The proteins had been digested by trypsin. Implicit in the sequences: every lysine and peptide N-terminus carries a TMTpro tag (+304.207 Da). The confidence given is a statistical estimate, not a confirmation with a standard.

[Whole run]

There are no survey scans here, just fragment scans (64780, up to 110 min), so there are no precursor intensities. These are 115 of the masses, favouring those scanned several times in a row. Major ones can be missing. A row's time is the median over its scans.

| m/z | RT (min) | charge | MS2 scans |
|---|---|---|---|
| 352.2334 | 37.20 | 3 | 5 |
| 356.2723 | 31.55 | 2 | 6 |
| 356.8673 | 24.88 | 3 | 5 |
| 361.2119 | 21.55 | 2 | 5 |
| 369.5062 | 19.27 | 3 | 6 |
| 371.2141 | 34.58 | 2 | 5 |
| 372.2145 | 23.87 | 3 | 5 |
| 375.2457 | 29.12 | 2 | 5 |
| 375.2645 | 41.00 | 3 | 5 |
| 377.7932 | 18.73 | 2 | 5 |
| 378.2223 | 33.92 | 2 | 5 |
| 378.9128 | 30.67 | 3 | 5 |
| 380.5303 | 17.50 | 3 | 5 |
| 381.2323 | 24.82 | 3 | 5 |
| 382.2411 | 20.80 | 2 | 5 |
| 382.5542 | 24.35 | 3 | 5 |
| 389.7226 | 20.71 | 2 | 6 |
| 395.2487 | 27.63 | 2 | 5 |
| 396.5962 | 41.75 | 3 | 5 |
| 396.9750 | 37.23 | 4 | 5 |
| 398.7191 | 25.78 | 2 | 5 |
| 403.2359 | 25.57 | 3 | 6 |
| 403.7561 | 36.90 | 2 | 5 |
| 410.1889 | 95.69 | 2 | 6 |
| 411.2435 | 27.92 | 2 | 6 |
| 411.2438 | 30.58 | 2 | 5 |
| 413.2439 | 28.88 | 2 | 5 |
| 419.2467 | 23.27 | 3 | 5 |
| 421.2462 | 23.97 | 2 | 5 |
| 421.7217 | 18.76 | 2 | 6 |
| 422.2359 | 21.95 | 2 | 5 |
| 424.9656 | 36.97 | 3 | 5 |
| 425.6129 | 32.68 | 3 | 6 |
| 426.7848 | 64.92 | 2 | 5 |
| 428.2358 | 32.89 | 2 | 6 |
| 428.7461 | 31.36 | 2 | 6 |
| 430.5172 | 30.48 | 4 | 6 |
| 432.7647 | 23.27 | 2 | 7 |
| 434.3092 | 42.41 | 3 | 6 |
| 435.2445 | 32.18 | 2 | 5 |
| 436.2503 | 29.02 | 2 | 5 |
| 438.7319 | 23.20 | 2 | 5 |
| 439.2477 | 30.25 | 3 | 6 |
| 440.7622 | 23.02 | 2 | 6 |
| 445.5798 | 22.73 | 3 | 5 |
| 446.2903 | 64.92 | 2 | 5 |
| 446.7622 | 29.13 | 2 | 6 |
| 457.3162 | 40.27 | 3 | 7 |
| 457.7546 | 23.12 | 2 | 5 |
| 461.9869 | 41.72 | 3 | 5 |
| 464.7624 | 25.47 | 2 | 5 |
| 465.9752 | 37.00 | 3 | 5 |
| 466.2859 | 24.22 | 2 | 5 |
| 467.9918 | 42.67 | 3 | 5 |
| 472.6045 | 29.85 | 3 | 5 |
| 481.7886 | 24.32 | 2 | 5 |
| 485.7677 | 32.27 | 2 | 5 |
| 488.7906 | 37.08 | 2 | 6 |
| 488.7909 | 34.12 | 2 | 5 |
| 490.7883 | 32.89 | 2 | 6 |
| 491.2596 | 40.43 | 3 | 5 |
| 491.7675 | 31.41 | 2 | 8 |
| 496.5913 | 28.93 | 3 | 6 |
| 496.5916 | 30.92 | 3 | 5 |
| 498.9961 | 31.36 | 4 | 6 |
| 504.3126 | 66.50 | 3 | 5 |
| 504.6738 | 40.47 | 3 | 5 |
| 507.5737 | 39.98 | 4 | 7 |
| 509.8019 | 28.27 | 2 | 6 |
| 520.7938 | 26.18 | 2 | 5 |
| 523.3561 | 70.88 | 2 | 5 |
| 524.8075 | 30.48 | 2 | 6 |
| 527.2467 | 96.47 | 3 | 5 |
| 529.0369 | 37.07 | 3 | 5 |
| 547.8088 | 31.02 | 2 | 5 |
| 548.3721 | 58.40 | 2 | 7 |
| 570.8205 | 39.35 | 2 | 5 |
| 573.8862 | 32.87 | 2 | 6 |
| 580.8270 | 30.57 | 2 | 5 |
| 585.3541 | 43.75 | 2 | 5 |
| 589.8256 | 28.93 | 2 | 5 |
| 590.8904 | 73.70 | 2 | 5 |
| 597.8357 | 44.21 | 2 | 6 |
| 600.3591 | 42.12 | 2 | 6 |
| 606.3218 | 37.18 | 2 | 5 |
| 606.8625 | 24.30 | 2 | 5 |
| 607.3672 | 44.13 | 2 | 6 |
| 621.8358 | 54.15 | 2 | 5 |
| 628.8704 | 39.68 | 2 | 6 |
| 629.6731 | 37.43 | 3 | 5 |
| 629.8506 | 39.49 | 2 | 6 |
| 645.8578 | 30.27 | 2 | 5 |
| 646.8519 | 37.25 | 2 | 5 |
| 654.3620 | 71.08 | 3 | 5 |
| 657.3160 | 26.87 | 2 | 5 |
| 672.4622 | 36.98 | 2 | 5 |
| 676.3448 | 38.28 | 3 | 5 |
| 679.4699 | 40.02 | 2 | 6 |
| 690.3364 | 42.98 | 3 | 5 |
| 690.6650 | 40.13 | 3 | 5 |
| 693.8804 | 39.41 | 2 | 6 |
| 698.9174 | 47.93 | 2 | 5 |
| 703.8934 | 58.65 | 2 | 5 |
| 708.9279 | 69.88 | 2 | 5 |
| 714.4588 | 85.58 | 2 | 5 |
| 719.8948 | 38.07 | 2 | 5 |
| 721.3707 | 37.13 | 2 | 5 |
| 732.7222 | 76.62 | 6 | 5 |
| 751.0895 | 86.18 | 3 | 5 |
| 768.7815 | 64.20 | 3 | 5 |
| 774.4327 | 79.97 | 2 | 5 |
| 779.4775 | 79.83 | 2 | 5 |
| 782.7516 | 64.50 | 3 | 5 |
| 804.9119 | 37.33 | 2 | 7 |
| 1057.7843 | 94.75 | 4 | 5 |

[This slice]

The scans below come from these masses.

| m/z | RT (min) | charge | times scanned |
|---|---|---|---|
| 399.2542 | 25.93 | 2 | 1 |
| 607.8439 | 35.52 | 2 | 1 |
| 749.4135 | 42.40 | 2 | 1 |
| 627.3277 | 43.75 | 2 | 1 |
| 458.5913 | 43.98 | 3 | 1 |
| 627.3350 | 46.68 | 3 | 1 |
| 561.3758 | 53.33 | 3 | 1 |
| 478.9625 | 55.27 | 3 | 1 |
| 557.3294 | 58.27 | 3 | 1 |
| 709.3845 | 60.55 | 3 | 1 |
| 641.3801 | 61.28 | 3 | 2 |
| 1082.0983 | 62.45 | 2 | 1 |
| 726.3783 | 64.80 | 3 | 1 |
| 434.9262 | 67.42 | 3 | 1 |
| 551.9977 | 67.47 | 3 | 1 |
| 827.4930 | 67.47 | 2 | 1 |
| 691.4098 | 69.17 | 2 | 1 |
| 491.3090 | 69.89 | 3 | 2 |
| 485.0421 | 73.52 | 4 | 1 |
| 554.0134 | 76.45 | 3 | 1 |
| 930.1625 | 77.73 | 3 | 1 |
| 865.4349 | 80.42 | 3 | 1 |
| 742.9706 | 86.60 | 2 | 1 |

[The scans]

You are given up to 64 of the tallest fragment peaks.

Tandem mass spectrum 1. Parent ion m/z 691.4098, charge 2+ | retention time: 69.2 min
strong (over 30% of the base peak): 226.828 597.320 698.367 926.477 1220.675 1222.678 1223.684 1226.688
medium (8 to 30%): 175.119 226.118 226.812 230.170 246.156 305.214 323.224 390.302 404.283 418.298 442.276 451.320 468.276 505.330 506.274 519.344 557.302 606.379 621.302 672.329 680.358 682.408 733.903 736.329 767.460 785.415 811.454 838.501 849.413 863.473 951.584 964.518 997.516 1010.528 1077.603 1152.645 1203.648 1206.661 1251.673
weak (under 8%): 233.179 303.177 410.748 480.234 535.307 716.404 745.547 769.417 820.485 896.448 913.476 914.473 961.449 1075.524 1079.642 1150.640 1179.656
Assigned peaks:
175.119	y1 +R
303.177	y2 +Q
716.404	y6
863.473	y7 +F
964.518	y8 +T
418.298	b1 +L
519.344	b2 +T
767.460	b4 +FT
838.501	b5 +A
951.584	b6 +L
1079.642	b7 +Q
820.485	b5-H2O
390.302	a1
682.408	p-H2O^2+
305.214	cleaved tag
Assignment: LTFTALQQR
Match confidence: 0.99
Competing matches: none close

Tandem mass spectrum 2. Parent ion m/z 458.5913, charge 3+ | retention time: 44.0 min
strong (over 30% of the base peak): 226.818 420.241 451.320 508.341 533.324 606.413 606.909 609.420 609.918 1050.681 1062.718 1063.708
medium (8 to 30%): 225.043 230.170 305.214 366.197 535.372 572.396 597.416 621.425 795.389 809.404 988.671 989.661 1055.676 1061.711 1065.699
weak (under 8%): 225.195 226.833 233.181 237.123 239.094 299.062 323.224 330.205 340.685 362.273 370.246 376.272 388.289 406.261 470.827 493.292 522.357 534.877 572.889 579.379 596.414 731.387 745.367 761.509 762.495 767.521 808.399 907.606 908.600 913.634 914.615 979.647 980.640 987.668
Assigned peaks:
451.320	y1 +K
508.341	y2 +G
579.379	y3 +A
420.241	b1 +D
533.324	b2 +I
795.389	b4 +M[+15.9949]D
731.387	b4-CH4SO
305.214	cleaved tag
Assignment: DIM[+15.9949]DAGK
Match confidence: 0.99
Competing matches: none close

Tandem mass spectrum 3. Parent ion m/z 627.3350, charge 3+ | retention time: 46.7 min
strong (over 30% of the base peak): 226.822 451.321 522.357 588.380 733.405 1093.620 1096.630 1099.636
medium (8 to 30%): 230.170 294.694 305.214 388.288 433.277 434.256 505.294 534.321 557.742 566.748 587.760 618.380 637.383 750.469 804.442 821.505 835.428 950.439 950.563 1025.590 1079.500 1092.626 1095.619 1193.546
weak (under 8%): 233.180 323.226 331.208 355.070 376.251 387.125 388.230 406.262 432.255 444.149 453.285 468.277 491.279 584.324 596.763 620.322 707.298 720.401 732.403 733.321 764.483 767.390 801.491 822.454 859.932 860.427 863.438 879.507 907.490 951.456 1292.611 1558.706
Assigned peaks:
451.321	y1 +K
588.380	y2 +H
294.694	y2^2+
801.491	y4 +NV
433.277	b1 +Q
534.321	b2 +T
720.401	b3 +W
835.428	b4 +D
1079.500	b6 +DE
1193.546	b7 +N
1292.611	b8 +V
305.214	cleaved tag
Assignment: QTWDDENVHK
Match confidence: 0.90
Competing matches: none close

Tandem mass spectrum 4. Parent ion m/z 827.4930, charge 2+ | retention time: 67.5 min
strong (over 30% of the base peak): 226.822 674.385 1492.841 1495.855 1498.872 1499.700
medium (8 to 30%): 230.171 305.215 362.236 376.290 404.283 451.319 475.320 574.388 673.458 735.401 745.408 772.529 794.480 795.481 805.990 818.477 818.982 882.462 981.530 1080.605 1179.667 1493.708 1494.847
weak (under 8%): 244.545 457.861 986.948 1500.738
Assigned peaks:
745.408	y7
882.462	y8 +H
981.530	y9 +V
1080.605	y10 +V
1179.667	y11 +V
362.236	b1 +G
475.320	b2 +L
574.388	b3 +V
673.458	b4 +V
772.529	b5 +V
818.982	p-NH3^2+
305.215	cleaved tag
Assignment: GLVVVHPMTALGR
Match confidence: 0.99
Competing matches: none close

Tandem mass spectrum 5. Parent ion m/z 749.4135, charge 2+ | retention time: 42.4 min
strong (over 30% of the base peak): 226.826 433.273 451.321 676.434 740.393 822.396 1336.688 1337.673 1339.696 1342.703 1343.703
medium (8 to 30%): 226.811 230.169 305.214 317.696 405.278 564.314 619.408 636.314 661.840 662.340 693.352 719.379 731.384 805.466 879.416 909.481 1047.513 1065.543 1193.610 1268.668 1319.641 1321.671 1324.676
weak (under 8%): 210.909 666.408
Assigned peaks:
451.321	y1 +K
619.408	y3 +PA
676.434	y4 +G
805.466	y5 +E
1065.543	y7 +ME
433.273	b1 +Q
564.314	b2 +M
693.352	b3 +E
822.396	b4 +E
879.416	b5 +G
1047.513	b7 +PA
405.278	a1
305.214	cleaved tag
Assignment: QMEEGPAK
Match confidence: 0.99
Competing matches: none close

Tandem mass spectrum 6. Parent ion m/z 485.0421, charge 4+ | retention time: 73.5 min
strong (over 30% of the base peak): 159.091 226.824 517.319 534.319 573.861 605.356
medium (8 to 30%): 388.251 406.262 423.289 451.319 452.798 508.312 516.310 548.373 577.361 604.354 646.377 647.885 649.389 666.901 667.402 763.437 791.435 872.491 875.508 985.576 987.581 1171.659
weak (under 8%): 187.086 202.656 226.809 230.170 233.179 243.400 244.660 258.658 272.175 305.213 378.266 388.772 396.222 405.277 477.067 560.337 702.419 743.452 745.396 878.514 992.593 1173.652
Assigned peaks:
451.319	y1 +K
548.373	y2 +P
452.798	y5^2+ +SLR
517.319	y6^2+ +E
573.861	y7^2+ +L
666.901	y8^2+ +W
702.419	y9^2+ +A
406.262	b1 +T
534.319	b2 +Q
605.356	b3 +A
791.435	b4 +W
508.312	y6-H2O^2+
516.310	b2-H2O
378.266	a1
577.361	a3
763.437	a4
159.091	immonium W
305.213	cleaved tag
667.402	y8^2+ M+1
Assignment: TQAWLESLRPK
Match confidence: 0.99
Competing matches: none close

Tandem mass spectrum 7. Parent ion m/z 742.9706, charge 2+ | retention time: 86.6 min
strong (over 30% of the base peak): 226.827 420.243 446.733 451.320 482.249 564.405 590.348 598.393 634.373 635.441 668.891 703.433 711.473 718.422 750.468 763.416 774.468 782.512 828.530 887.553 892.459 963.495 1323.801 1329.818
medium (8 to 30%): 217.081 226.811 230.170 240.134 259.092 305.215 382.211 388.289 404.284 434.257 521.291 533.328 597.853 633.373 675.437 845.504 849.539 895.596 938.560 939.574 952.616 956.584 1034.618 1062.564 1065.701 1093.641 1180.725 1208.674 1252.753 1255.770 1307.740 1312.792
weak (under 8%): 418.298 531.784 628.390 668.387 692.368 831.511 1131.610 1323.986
Assigned peaks:
451.320	y1 +K
598.393	y2 +F
711.473	y3 +L
782.512	y4 +A
895.596	y5 +L
952.616	y6 +G
1065.701	y7 +L
420.243	b1 +D
533.328	b2 +L
590.348	b3 +G
703.433	b4 +L
774.468	b5 +A
887.553	b6 +L
1034.618	b7 +F
675.437	a4
305.215	cleaved tag
Assignment: DLGLALFK
Match confidence: 0.50
Competing matches: DLGLAIFK (0.50)
The sequence fits with Ile and with Leu.

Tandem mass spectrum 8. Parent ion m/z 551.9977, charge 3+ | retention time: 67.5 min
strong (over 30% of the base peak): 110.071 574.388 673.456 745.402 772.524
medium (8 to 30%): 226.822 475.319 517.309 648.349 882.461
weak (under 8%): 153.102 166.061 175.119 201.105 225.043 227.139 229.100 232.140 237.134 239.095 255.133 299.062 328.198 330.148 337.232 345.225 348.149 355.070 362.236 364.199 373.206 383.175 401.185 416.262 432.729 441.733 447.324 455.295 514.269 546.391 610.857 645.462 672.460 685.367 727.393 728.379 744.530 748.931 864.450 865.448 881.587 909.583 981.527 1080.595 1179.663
The same neutral mass as scan 4, at another charge and at about the same time. Recurring here: that scan's b3, b4, b5, y7, y8, y9, y10 and y11.
Assigned peaks:
175.119	y1 +R
232.140	y2 +G
345.225	y3 +L
416.262	y4 +A
517.309	y5 +T
648.349	y6 +M
745.402	y7 +P
373.206	y7^2+
882.461	y8 +H
441.733	y8^2+
981.527	y9 +V
1080.595	y10 +V
1179.663	y11 +V
362.236	b1 +G
475.319	b2 +L
574.388	b3 +V
673.456	b4 +V
772.524	b5 +V
909.583	b6 +H
455.295	b6^2+
328.198	y3-NH3
727.393	y7-H2O
728.379	y7-NH3
364.199	y7-H2O^2+
864.450	y8-H2O
432.729	y8-H2O^2+
610.857	b9-H2O^2+
447.324	a2
546.391	a3
645.462	a4
744.530	a5
881.587	a6
201.105	int PM-CO
229.100	int PM
237.134	int VH
330.148	int PMT
401.185	int PMTA
514.269	int PMTAL
110.071	immonium H
Assignment: GLVVVHPMTALGR
Match confidence: 0.99
Competing matches: none close

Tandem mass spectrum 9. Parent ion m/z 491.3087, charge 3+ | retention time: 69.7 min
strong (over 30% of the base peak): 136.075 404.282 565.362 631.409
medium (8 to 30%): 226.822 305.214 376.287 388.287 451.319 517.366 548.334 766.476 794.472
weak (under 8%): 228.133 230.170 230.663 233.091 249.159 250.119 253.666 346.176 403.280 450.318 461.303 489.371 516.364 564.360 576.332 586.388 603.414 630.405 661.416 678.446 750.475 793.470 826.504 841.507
Assigned peaks:
451.319	y1 +K
565.362	y2 +N
678.446	y3 +L
841.507	y4 +Y
404.282	b1 +V
517.366	b2 +I
631.409	b3 +N
794.472	b4 +Y
548.334	y2-NH3
661.416	y3-NH3
376.287	a1
489.371	a2
603.414	a3
766.476	a4
228.133	int IN
136.075	immonium Y
305.214	cleaved tag
Assignment: VINYLNK
Match confidence: 0.99
Competing matches: none close

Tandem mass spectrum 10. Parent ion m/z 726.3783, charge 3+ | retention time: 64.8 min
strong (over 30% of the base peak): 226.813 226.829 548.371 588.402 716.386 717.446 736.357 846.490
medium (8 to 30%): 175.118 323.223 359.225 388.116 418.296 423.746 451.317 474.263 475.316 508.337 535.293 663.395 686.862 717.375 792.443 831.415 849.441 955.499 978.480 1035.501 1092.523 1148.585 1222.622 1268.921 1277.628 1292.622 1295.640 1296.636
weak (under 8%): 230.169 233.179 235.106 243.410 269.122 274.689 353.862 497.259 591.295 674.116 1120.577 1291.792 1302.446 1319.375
Assigned peaks:
451.317	y1 +K
548.371	y2 +P
274.689	y2^2+
663.395	y3 +D
792.443	y4 +E
955.499	y5 +Y
475.316	b2 +GL
588.402	b3 +I
717.446	b4 +E
846.490	b5 +E
1222.622	b9
Assignment: GLIEEM[+15.9949]ASAYEDPK
Match confidence: 0.98
Competing matches: none close

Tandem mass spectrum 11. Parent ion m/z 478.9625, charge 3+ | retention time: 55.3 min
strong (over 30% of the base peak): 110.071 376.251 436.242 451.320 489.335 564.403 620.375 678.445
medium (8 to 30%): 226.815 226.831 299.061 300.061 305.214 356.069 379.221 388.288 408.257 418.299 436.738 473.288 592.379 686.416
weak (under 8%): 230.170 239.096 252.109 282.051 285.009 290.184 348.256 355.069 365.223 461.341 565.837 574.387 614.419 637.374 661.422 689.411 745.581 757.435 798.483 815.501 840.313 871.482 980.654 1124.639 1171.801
Assigned peaks:
451.320	y1 +K
564.403	y2 +L
678.445	y3 +N
757.435	b4
379.221	b4^2+
871.482	b5 +N
436.242	b5^2+
661.422	y3-NH3
408.257	a1
473.288	p-NH3^3+
110.071	immonium H
305.214	cleaved tag
Assignment: MHALNLK
Match confidence: 0.30
Competing matches: none close

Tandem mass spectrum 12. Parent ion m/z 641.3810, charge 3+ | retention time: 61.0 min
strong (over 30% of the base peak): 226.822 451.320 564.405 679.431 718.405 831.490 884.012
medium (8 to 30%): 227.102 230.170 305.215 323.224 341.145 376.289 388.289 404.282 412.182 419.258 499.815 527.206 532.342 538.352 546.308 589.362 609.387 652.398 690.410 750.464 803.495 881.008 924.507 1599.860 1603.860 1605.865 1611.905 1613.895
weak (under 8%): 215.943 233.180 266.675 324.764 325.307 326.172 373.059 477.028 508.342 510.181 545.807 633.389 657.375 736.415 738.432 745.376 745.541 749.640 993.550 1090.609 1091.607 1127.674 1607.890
Assigned peaks:
451.320	y1 +K
508.342	y2 +G
609.387	y3 +T
738.432	y4 +E
924.507	y5 +W
419.258	b1 +N
499.815	b3^2+ +FK
657.375	b5^2+ +WE
736.415	b7^2+ +TG
305.215	cleaved tag
Assignment: NFKWETGK
Match confidence: 0.99
Competing matches: none close
Likely co-fragmented peptide: VQGEIPENADLK (3+), giving b2 532.342, y2 564.405, b3 589.362, y3 679.431, b4 718.405, y4 750.464, b5 831.490, y6 993.550, y7 1090.609

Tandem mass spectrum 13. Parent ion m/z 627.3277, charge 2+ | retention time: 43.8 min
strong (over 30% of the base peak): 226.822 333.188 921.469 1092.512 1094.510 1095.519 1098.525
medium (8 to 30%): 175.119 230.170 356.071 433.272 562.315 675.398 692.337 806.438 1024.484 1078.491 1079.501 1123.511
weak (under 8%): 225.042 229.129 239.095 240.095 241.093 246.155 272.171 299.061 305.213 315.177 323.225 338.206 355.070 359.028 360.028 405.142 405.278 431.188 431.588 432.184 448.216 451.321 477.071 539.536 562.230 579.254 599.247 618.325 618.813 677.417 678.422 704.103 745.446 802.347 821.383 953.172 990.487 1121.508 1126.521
Assigned peaks:
175.119	y1 +R
246.155	y2 +A
333.188	y3 +S
448.216	y4 +D
579.254	y5 +M
692.337	y6 +L
821.383	y7 +E
433.272	b1 +Q
562.315	b2 +E
675.398	b3 +L
806.438	b4 +M
921.469	b5 +D
229.129	y2-NH3
315.177	y3-H2O
431.188	y4-NH3
562.230	y5-NH3
990.487	b6-H2O
405.278	a1
618.325	p-H2O^2+
618.813	p-NH3^2+
405.142	int MDSA
305.213	cleaved tag
Assignment: QELMDSAR
Match confidence: 0.99
Competing matches: none close

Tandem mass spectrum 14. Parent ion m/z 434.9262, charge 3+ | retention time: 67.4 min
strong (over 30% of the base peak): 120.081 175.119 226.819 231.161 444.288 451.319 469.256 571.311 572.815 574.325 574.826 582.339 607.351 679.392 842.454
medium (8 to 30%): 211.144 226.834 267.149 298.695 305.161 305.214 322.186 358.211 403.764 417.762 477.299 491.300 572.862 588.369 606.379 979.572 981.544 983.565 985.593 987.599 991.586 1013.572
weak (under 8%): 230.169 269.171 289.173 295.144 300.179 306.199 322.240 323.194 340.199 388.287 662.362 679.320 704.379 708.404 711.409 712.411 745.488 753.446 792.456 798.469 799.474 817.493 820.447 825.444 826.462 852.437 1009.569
Assigned peaks:
175.119	y1 +R
322.186	y2 +F
469.256	y3 +F
582.339	y4 +L
679.392	y5 +P
340.199	y5^2+
842.454	y6 +Y
231.161	b1^2+ +R
417.762	b4^2+ +YPL
491.300	b5^2+ +F
305.161	y2-NH3
662.362	y5-NH3
607.351	b2-NH3
817.493	b4-NH3
211.144	int PL
267.149	int FF-CO
295.144	int FF
358.211	int PLF
120.081	immonium F
305.214	cleaved tag
Assignment: RYPLFFR
Match confidence: 0.99
Competing matches: none close

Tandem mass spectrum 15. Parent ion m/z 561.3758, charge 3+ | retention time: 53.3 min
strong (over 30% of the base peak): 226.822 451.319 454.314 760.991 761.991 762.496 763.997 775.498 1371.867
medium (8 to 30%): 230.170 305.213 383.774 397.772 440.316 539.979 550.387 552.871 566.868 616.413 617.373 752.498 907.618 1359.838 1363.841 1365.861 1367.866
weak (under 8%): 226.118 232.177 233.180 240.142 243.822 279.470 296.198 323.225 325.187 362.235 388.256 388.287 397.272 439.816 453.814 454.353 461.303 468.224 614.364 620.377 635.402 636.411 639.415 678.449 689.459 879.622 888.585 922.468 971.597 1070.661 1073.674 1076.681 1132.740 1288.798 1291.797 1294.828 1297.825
Assigned peaks:
451.319	y1 +K
550.387	y2 +V
678.449	y3 +Q
775.498	y4 +P
388.256	y4^2+
888.585	y5 +I
362.235	b1 +G
397.772	b2^2+ +K
907.618	b3 +I
454.314	b3^2+
1132.740	b5 +PQ
566.868	b5^2+
879.622	a3
325.187	int PQV
305.213	cleaved tag
Assignment: GKIPQVK
Match confidence: 0.99
Competing matches: none close

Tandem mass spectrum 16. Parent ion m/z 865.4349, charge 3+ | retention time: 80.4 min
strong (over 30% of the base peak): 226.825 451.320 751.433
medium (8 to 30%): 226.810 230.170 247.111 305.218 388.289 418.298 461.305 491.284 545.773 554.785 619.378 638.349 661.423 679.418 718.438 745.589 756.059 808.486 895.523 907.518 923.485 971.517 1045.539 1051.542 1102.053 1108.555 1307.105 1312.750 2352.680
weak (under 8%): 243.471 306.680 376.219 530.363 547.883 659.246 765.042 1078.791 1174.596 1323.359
Assigned peaks:
247.111	y2 +PM
679.418	y3 +K
907.518	y5 +DI
491.284	b2 +GE
638.349	b3 +F
751.433	b4 +I
923.485	b6 +DG
1051.542	b7 +Q
1108.555	b8 +G
1174.596	b16^2+
661.423	int DIK
808.486	int FDIK
305.218	cleaved tag
Assignment: GEFIDGQGSEESFDIKPM
Match confidence: 0.99
Competing matches: none close

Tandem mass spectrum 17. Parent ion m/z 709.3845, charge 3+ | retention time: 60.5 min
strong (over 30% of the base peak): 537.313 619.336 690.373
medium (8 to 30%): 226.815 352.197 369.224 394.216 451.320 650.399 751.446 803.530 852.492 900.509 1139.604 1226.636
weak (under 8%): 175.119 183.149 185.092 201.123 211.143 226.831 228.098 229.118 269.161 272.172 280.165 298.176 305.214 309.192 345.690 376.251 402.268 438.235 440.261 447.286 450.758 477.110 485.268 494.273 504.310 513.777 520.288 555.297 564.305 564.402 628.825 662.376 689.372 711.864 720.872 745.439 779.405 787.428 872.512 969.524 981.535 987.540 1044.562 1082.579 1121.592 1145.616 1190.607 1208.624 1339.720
Assigned peaks:
175.119	y1 +R
272.172	y2 +P
369.224	y3 +P
440.261	y4 +A
537.313	y5 +P
269.161	y5^2+
650.399	y6 +L
751.446	y7 +T
852.492	y8 +T
981.535	y9 +E
1082.579	y10 +T
1139.604	y11 +G
1226.636	y12 +S
1339.720	y13 +L
376.251	b1 +A
447.286	b2 +A
504.310	b3 +G
619.336	b4 +D
690.373	b5 +A
787.428	b6 +P
900.509	b7 +L
987.540	b8 +S
1044.562	b9 +G
1145.616	b10 +T
352.197	y3-NH3
520.288	y5-NH3
1121.592	y11-H2O
1208.624	y12-H2O
969.524	b8-H2O
662.376	a5
872.512	a7
183.149	int PL-CO
201.123	int LS
211.143	int PL
280.165	int PLS-H2O
298.176	int PLS
305.214	cleaved tag
Assignment: AAGDAPLSGTETTLPAPPR
Match confidence: 0.99
Competing matches: none close

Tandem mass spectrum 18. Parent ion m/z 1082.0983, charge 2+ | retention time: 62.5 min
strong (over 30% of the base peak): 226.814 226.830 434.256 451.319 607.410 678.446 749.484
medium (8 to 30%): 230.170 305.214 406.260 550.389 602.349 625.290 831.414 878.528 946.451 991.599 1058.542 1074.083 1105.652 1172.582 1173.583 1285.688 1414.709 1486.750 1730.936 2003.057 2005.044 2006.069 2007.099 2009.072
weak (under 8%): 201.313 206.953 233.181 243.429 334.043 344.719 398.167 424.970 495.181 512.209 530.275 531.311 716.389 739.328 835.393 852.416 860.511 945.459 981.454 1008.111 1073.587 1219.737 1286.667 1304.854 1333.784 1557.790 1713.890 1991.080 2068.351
Assigned peaks:
451.319	y1 +K
550.389	y2 +V
607.410	y3 +G
678.446	y4 +A
749.484	y5 +A
878.528	y6 +E
1105.652	y8 +NL
434.256	b1 +E
531.311	b2 +P
602.349	b3 +A
716.389	b4 +N
831.414	b5 +D
945.459	b6 +N
1058.542	b7 +I
1172.582	b8 +N
1414.709	b10 +LE
860.511	y6-H2O
406.260	a1
1073.587	p-NH3^2+
398.167	int PAND
512.209	int PANDN
625.290	int PANDNI
305.214	cleaved tag
1074.083	p-NH3^2+ M+1
1173.583	b8 M+1
Assignment: EPANDNINLEAAGVK
Match confidence: 0.99
Competing matches: none close

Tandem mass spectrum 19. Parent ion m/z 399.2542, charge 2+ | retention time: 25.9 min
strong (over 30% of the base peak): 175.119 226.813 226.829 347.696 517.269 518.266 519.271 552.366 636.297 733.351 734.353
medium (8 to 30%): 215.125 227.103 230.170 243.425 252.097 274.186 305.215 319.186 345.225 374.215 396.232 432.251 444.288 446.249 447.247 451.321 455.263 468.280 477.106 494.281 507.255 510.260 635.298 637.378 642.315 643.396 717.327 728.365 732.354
Assigned peaks: none made
Assignment: no peptide assigned

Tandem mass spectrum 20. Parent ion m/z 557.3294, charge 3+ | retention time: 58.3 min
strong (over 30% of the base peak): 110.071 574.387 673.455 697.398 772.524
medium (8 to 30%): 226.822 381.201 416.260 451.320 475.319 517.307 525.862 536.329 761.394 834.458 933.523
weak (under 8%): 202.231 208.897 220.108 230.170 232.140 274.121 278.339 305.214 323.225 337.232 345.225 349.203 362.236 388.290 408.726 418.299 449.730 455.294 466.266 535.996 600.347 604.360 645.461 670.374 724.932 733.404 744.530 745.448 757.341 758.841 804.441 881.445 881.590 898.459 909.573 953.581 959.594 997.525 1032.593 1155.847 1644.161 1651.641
Compared with scan 4, this peptide measures about 15.99 Da heavier. The peaks in common include scan 4's b1, b2, b3, b4 and b5. Shifted by that mass: scan 4's y7 to 761.394, y8 to 898.459, y9 to 997.525.
Assigned peaks:
232.140	y2 +GR
345.225	y3 +L
416.260	y4 +A
517.307	y5 +T
761.394	y7 +PM[+15.9949]
381.201	y7^2+
898.459	y8 +H
449.730	y8^2+
997.525	y9 +V
362.236	b1 +G
475.319	b2 +L
574.387	b3 +V
673.455	b4 +V
772.524	b5 +V
909.573	b6 +H
455.294	b6^2+
600.347	y6-CH4SO
697.398	y7-CH4SO
349.203	y7-CH4SO^2+
834.458	y8-CH4SO
933.523	y9-CH4SO
1032.593	y10-CH4SO
645.461	a4
744.530	a5
881.590	a6
535.996	p-CH4SO^3+
110.071	immonium H
305.214	cleaved tag
536.329	p-CH4SO^3+ M+1
Assignment: GLVVVHPM[+15.9949]TALGR
Match confidence: 0.99
Competing matches: none close

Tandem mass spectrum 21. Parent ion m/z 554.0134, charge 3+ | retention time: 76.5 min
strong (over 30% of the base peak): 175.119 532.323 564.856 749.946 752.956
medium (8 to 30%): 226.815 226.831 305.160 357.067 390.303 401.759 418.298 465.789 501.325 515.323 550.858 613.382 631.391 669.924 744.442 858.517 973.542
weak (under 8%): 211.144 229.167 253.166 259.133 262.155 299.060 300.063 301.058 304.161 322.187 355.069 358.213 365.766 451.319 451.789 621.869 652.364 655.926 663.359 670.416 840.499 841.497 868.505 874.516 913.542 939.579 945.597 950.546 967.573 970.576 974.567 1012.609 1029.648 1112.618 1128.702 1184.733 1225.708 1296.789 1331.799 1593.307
Assigned peaks:
175.119	y1 +R
322.187	y2 +F
532.323	y4 +PL
631.391	y5 +V
858.517	y7 +QV
973.542	y8 +D
621.869	y10^2+ +IR
418.298	b1 +I
401.759	b4^2+ +IRD
465.789	b5^2+ +Q
515.323	b6^2+ +V
1128.702	b7 +V
564.856	b7^2+
613.382	b8^2+ +P
669.924	b9^2+ +L
305.160	y2-NH3
841.497	y7-NH3
1112.618	y9-NH3
1225.708	y10-NH3
913.542	b5-NH3
1012.609	b6-NH3
390.303	a1
211.144	int PL
358.213	int PLF
Assignment: IIRDQVVPLFR
Match confidence: 0.99
Competing matches: none close

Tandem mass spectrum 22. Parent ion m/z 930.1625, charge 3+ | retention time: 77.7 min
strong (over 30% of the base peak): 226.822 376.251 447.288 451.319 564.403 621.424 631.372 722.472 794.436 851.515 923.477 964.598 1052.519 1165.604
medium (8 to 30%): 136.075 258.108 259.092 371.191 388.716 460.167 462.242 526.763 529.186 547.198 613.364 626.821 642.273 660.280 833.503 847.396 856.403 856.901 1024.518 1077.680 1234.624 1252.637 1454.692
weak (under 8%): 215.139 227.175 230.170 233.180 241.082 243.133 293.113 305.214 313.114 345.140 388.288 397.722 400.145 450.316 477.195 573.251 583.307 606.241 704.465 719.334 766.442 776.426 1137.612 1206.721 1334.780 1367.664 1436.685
Assigned peaks:
451.319	y1 +K
564.403	y2 +I
621.424	y3 +G
722.472	y4 +T
851.515	y5 +E
964.598	y6 +L
1077.680	y7 +L
1206.721	y8 +E
1334.780	y9 +Q
376.251	b1 +A
447.288	b2 +A
631.372	b4 +PS
794.436	b5 +Y
923.477	b6 +E
1052.519	b7 +E
1165.604	b8 +L
1252.637	b9 +S
1367.664	b10 +N[+0.9840]
1454.692	b11 +S
704.465	y4-H2O
833.503	y5-H2O
613.364	b4-H2O
776.426	b5-H2O
1234.624	b9-H2O
1436.685	b11-H2O
766.442	a5
1137.612	a8
215.139	int EL-CO
227.175	int LL
241.082	int EE-H2O
243.133	int EL
258.108	int QE
259.092	int EE
293.113	int YE
345.140	int SQE
371.191	int QEL
460.167	int N[+0.9840]SQE
477.195	int PSYE
606.241	int PSYEE
136.075	immonium Y
305.214	cleaved tag
Assignment: AAPSYEELSN[+0.9840]SQELLETGIK
Match confidence: 0.98
Competing matches: none close

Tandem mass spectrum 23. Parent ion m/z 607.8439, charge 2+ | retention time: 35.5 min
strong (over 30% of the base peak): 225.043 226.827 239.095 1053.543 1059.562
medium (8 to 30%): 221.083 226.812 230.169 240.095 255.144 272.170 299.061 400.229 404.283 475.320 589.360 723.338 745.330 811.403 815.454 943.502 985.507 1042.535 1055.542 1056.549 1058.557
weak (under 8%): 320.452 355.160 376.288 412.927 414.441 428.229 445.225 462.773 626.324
Assigned peaks:
272.170	y2 +PR
400.229	y4 +GA
626.324	y6 +PE
811.403	y8 +AN
404.283	b1 +V
475.320	b2 +A
589.360	b3 +N
815.454	b5 +PE
255.144	y2-NH3
723.338	y7-NH3
376.288	a1
355.160	int PEGA
Assignment: VANPEGAPR
Match confidence: 0.99
Competing matches: none close

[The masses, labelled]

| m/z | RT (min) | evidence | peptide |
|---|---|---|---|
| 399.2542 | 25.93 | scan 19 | unknown |
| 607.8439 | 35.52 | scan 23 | VANPEGAPR |
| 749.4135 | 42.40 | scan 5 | QMEEGPAK |
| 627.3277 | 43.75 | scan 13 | QELMDSAR |
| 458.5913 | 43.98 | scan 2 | DIM[+15.9949]DAGK |
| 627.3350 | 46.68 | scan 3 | QTWDDENVHK |
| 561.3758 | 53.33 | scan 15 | GKIPQVK |
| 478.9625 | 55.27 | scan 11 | MHALNLK (only a guess) |
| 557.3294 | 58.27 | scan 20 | GLVVVHPM[+15.9949]TALGR |
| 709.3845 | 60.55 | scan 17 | AAGDAPLSGTETTLPAPPR |
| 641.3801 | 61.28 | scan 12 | NFKWETGK |
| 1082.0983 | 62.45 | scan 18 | EPANDNINLEAAGVK |
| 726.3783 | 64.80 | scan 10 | GLIEEM[+15.9949]ASAYEDPK |
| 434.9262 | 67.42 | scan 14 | RYPLFFR |
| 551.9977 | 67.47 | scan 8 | GLVVVHPMTALGR |
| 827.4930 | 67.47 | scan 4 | GLVVVHPMTALGR |
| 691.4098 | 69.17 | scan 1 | LTFTALQQR |
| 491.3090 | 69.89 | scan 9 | VINYLNK |
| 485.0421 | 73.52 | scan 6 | TQAWLESLRPK |
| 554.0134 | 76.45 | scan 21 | IIRDQVVPLFR |
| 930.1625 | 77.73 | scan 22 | AAPSYEELSN[+0.9840]SQELLETGIK |
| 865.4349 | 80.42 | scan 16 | GEFIDGQGSEESFDIKPM |
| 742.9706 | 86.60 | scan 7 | DLGLALFK (I or L uncertain) |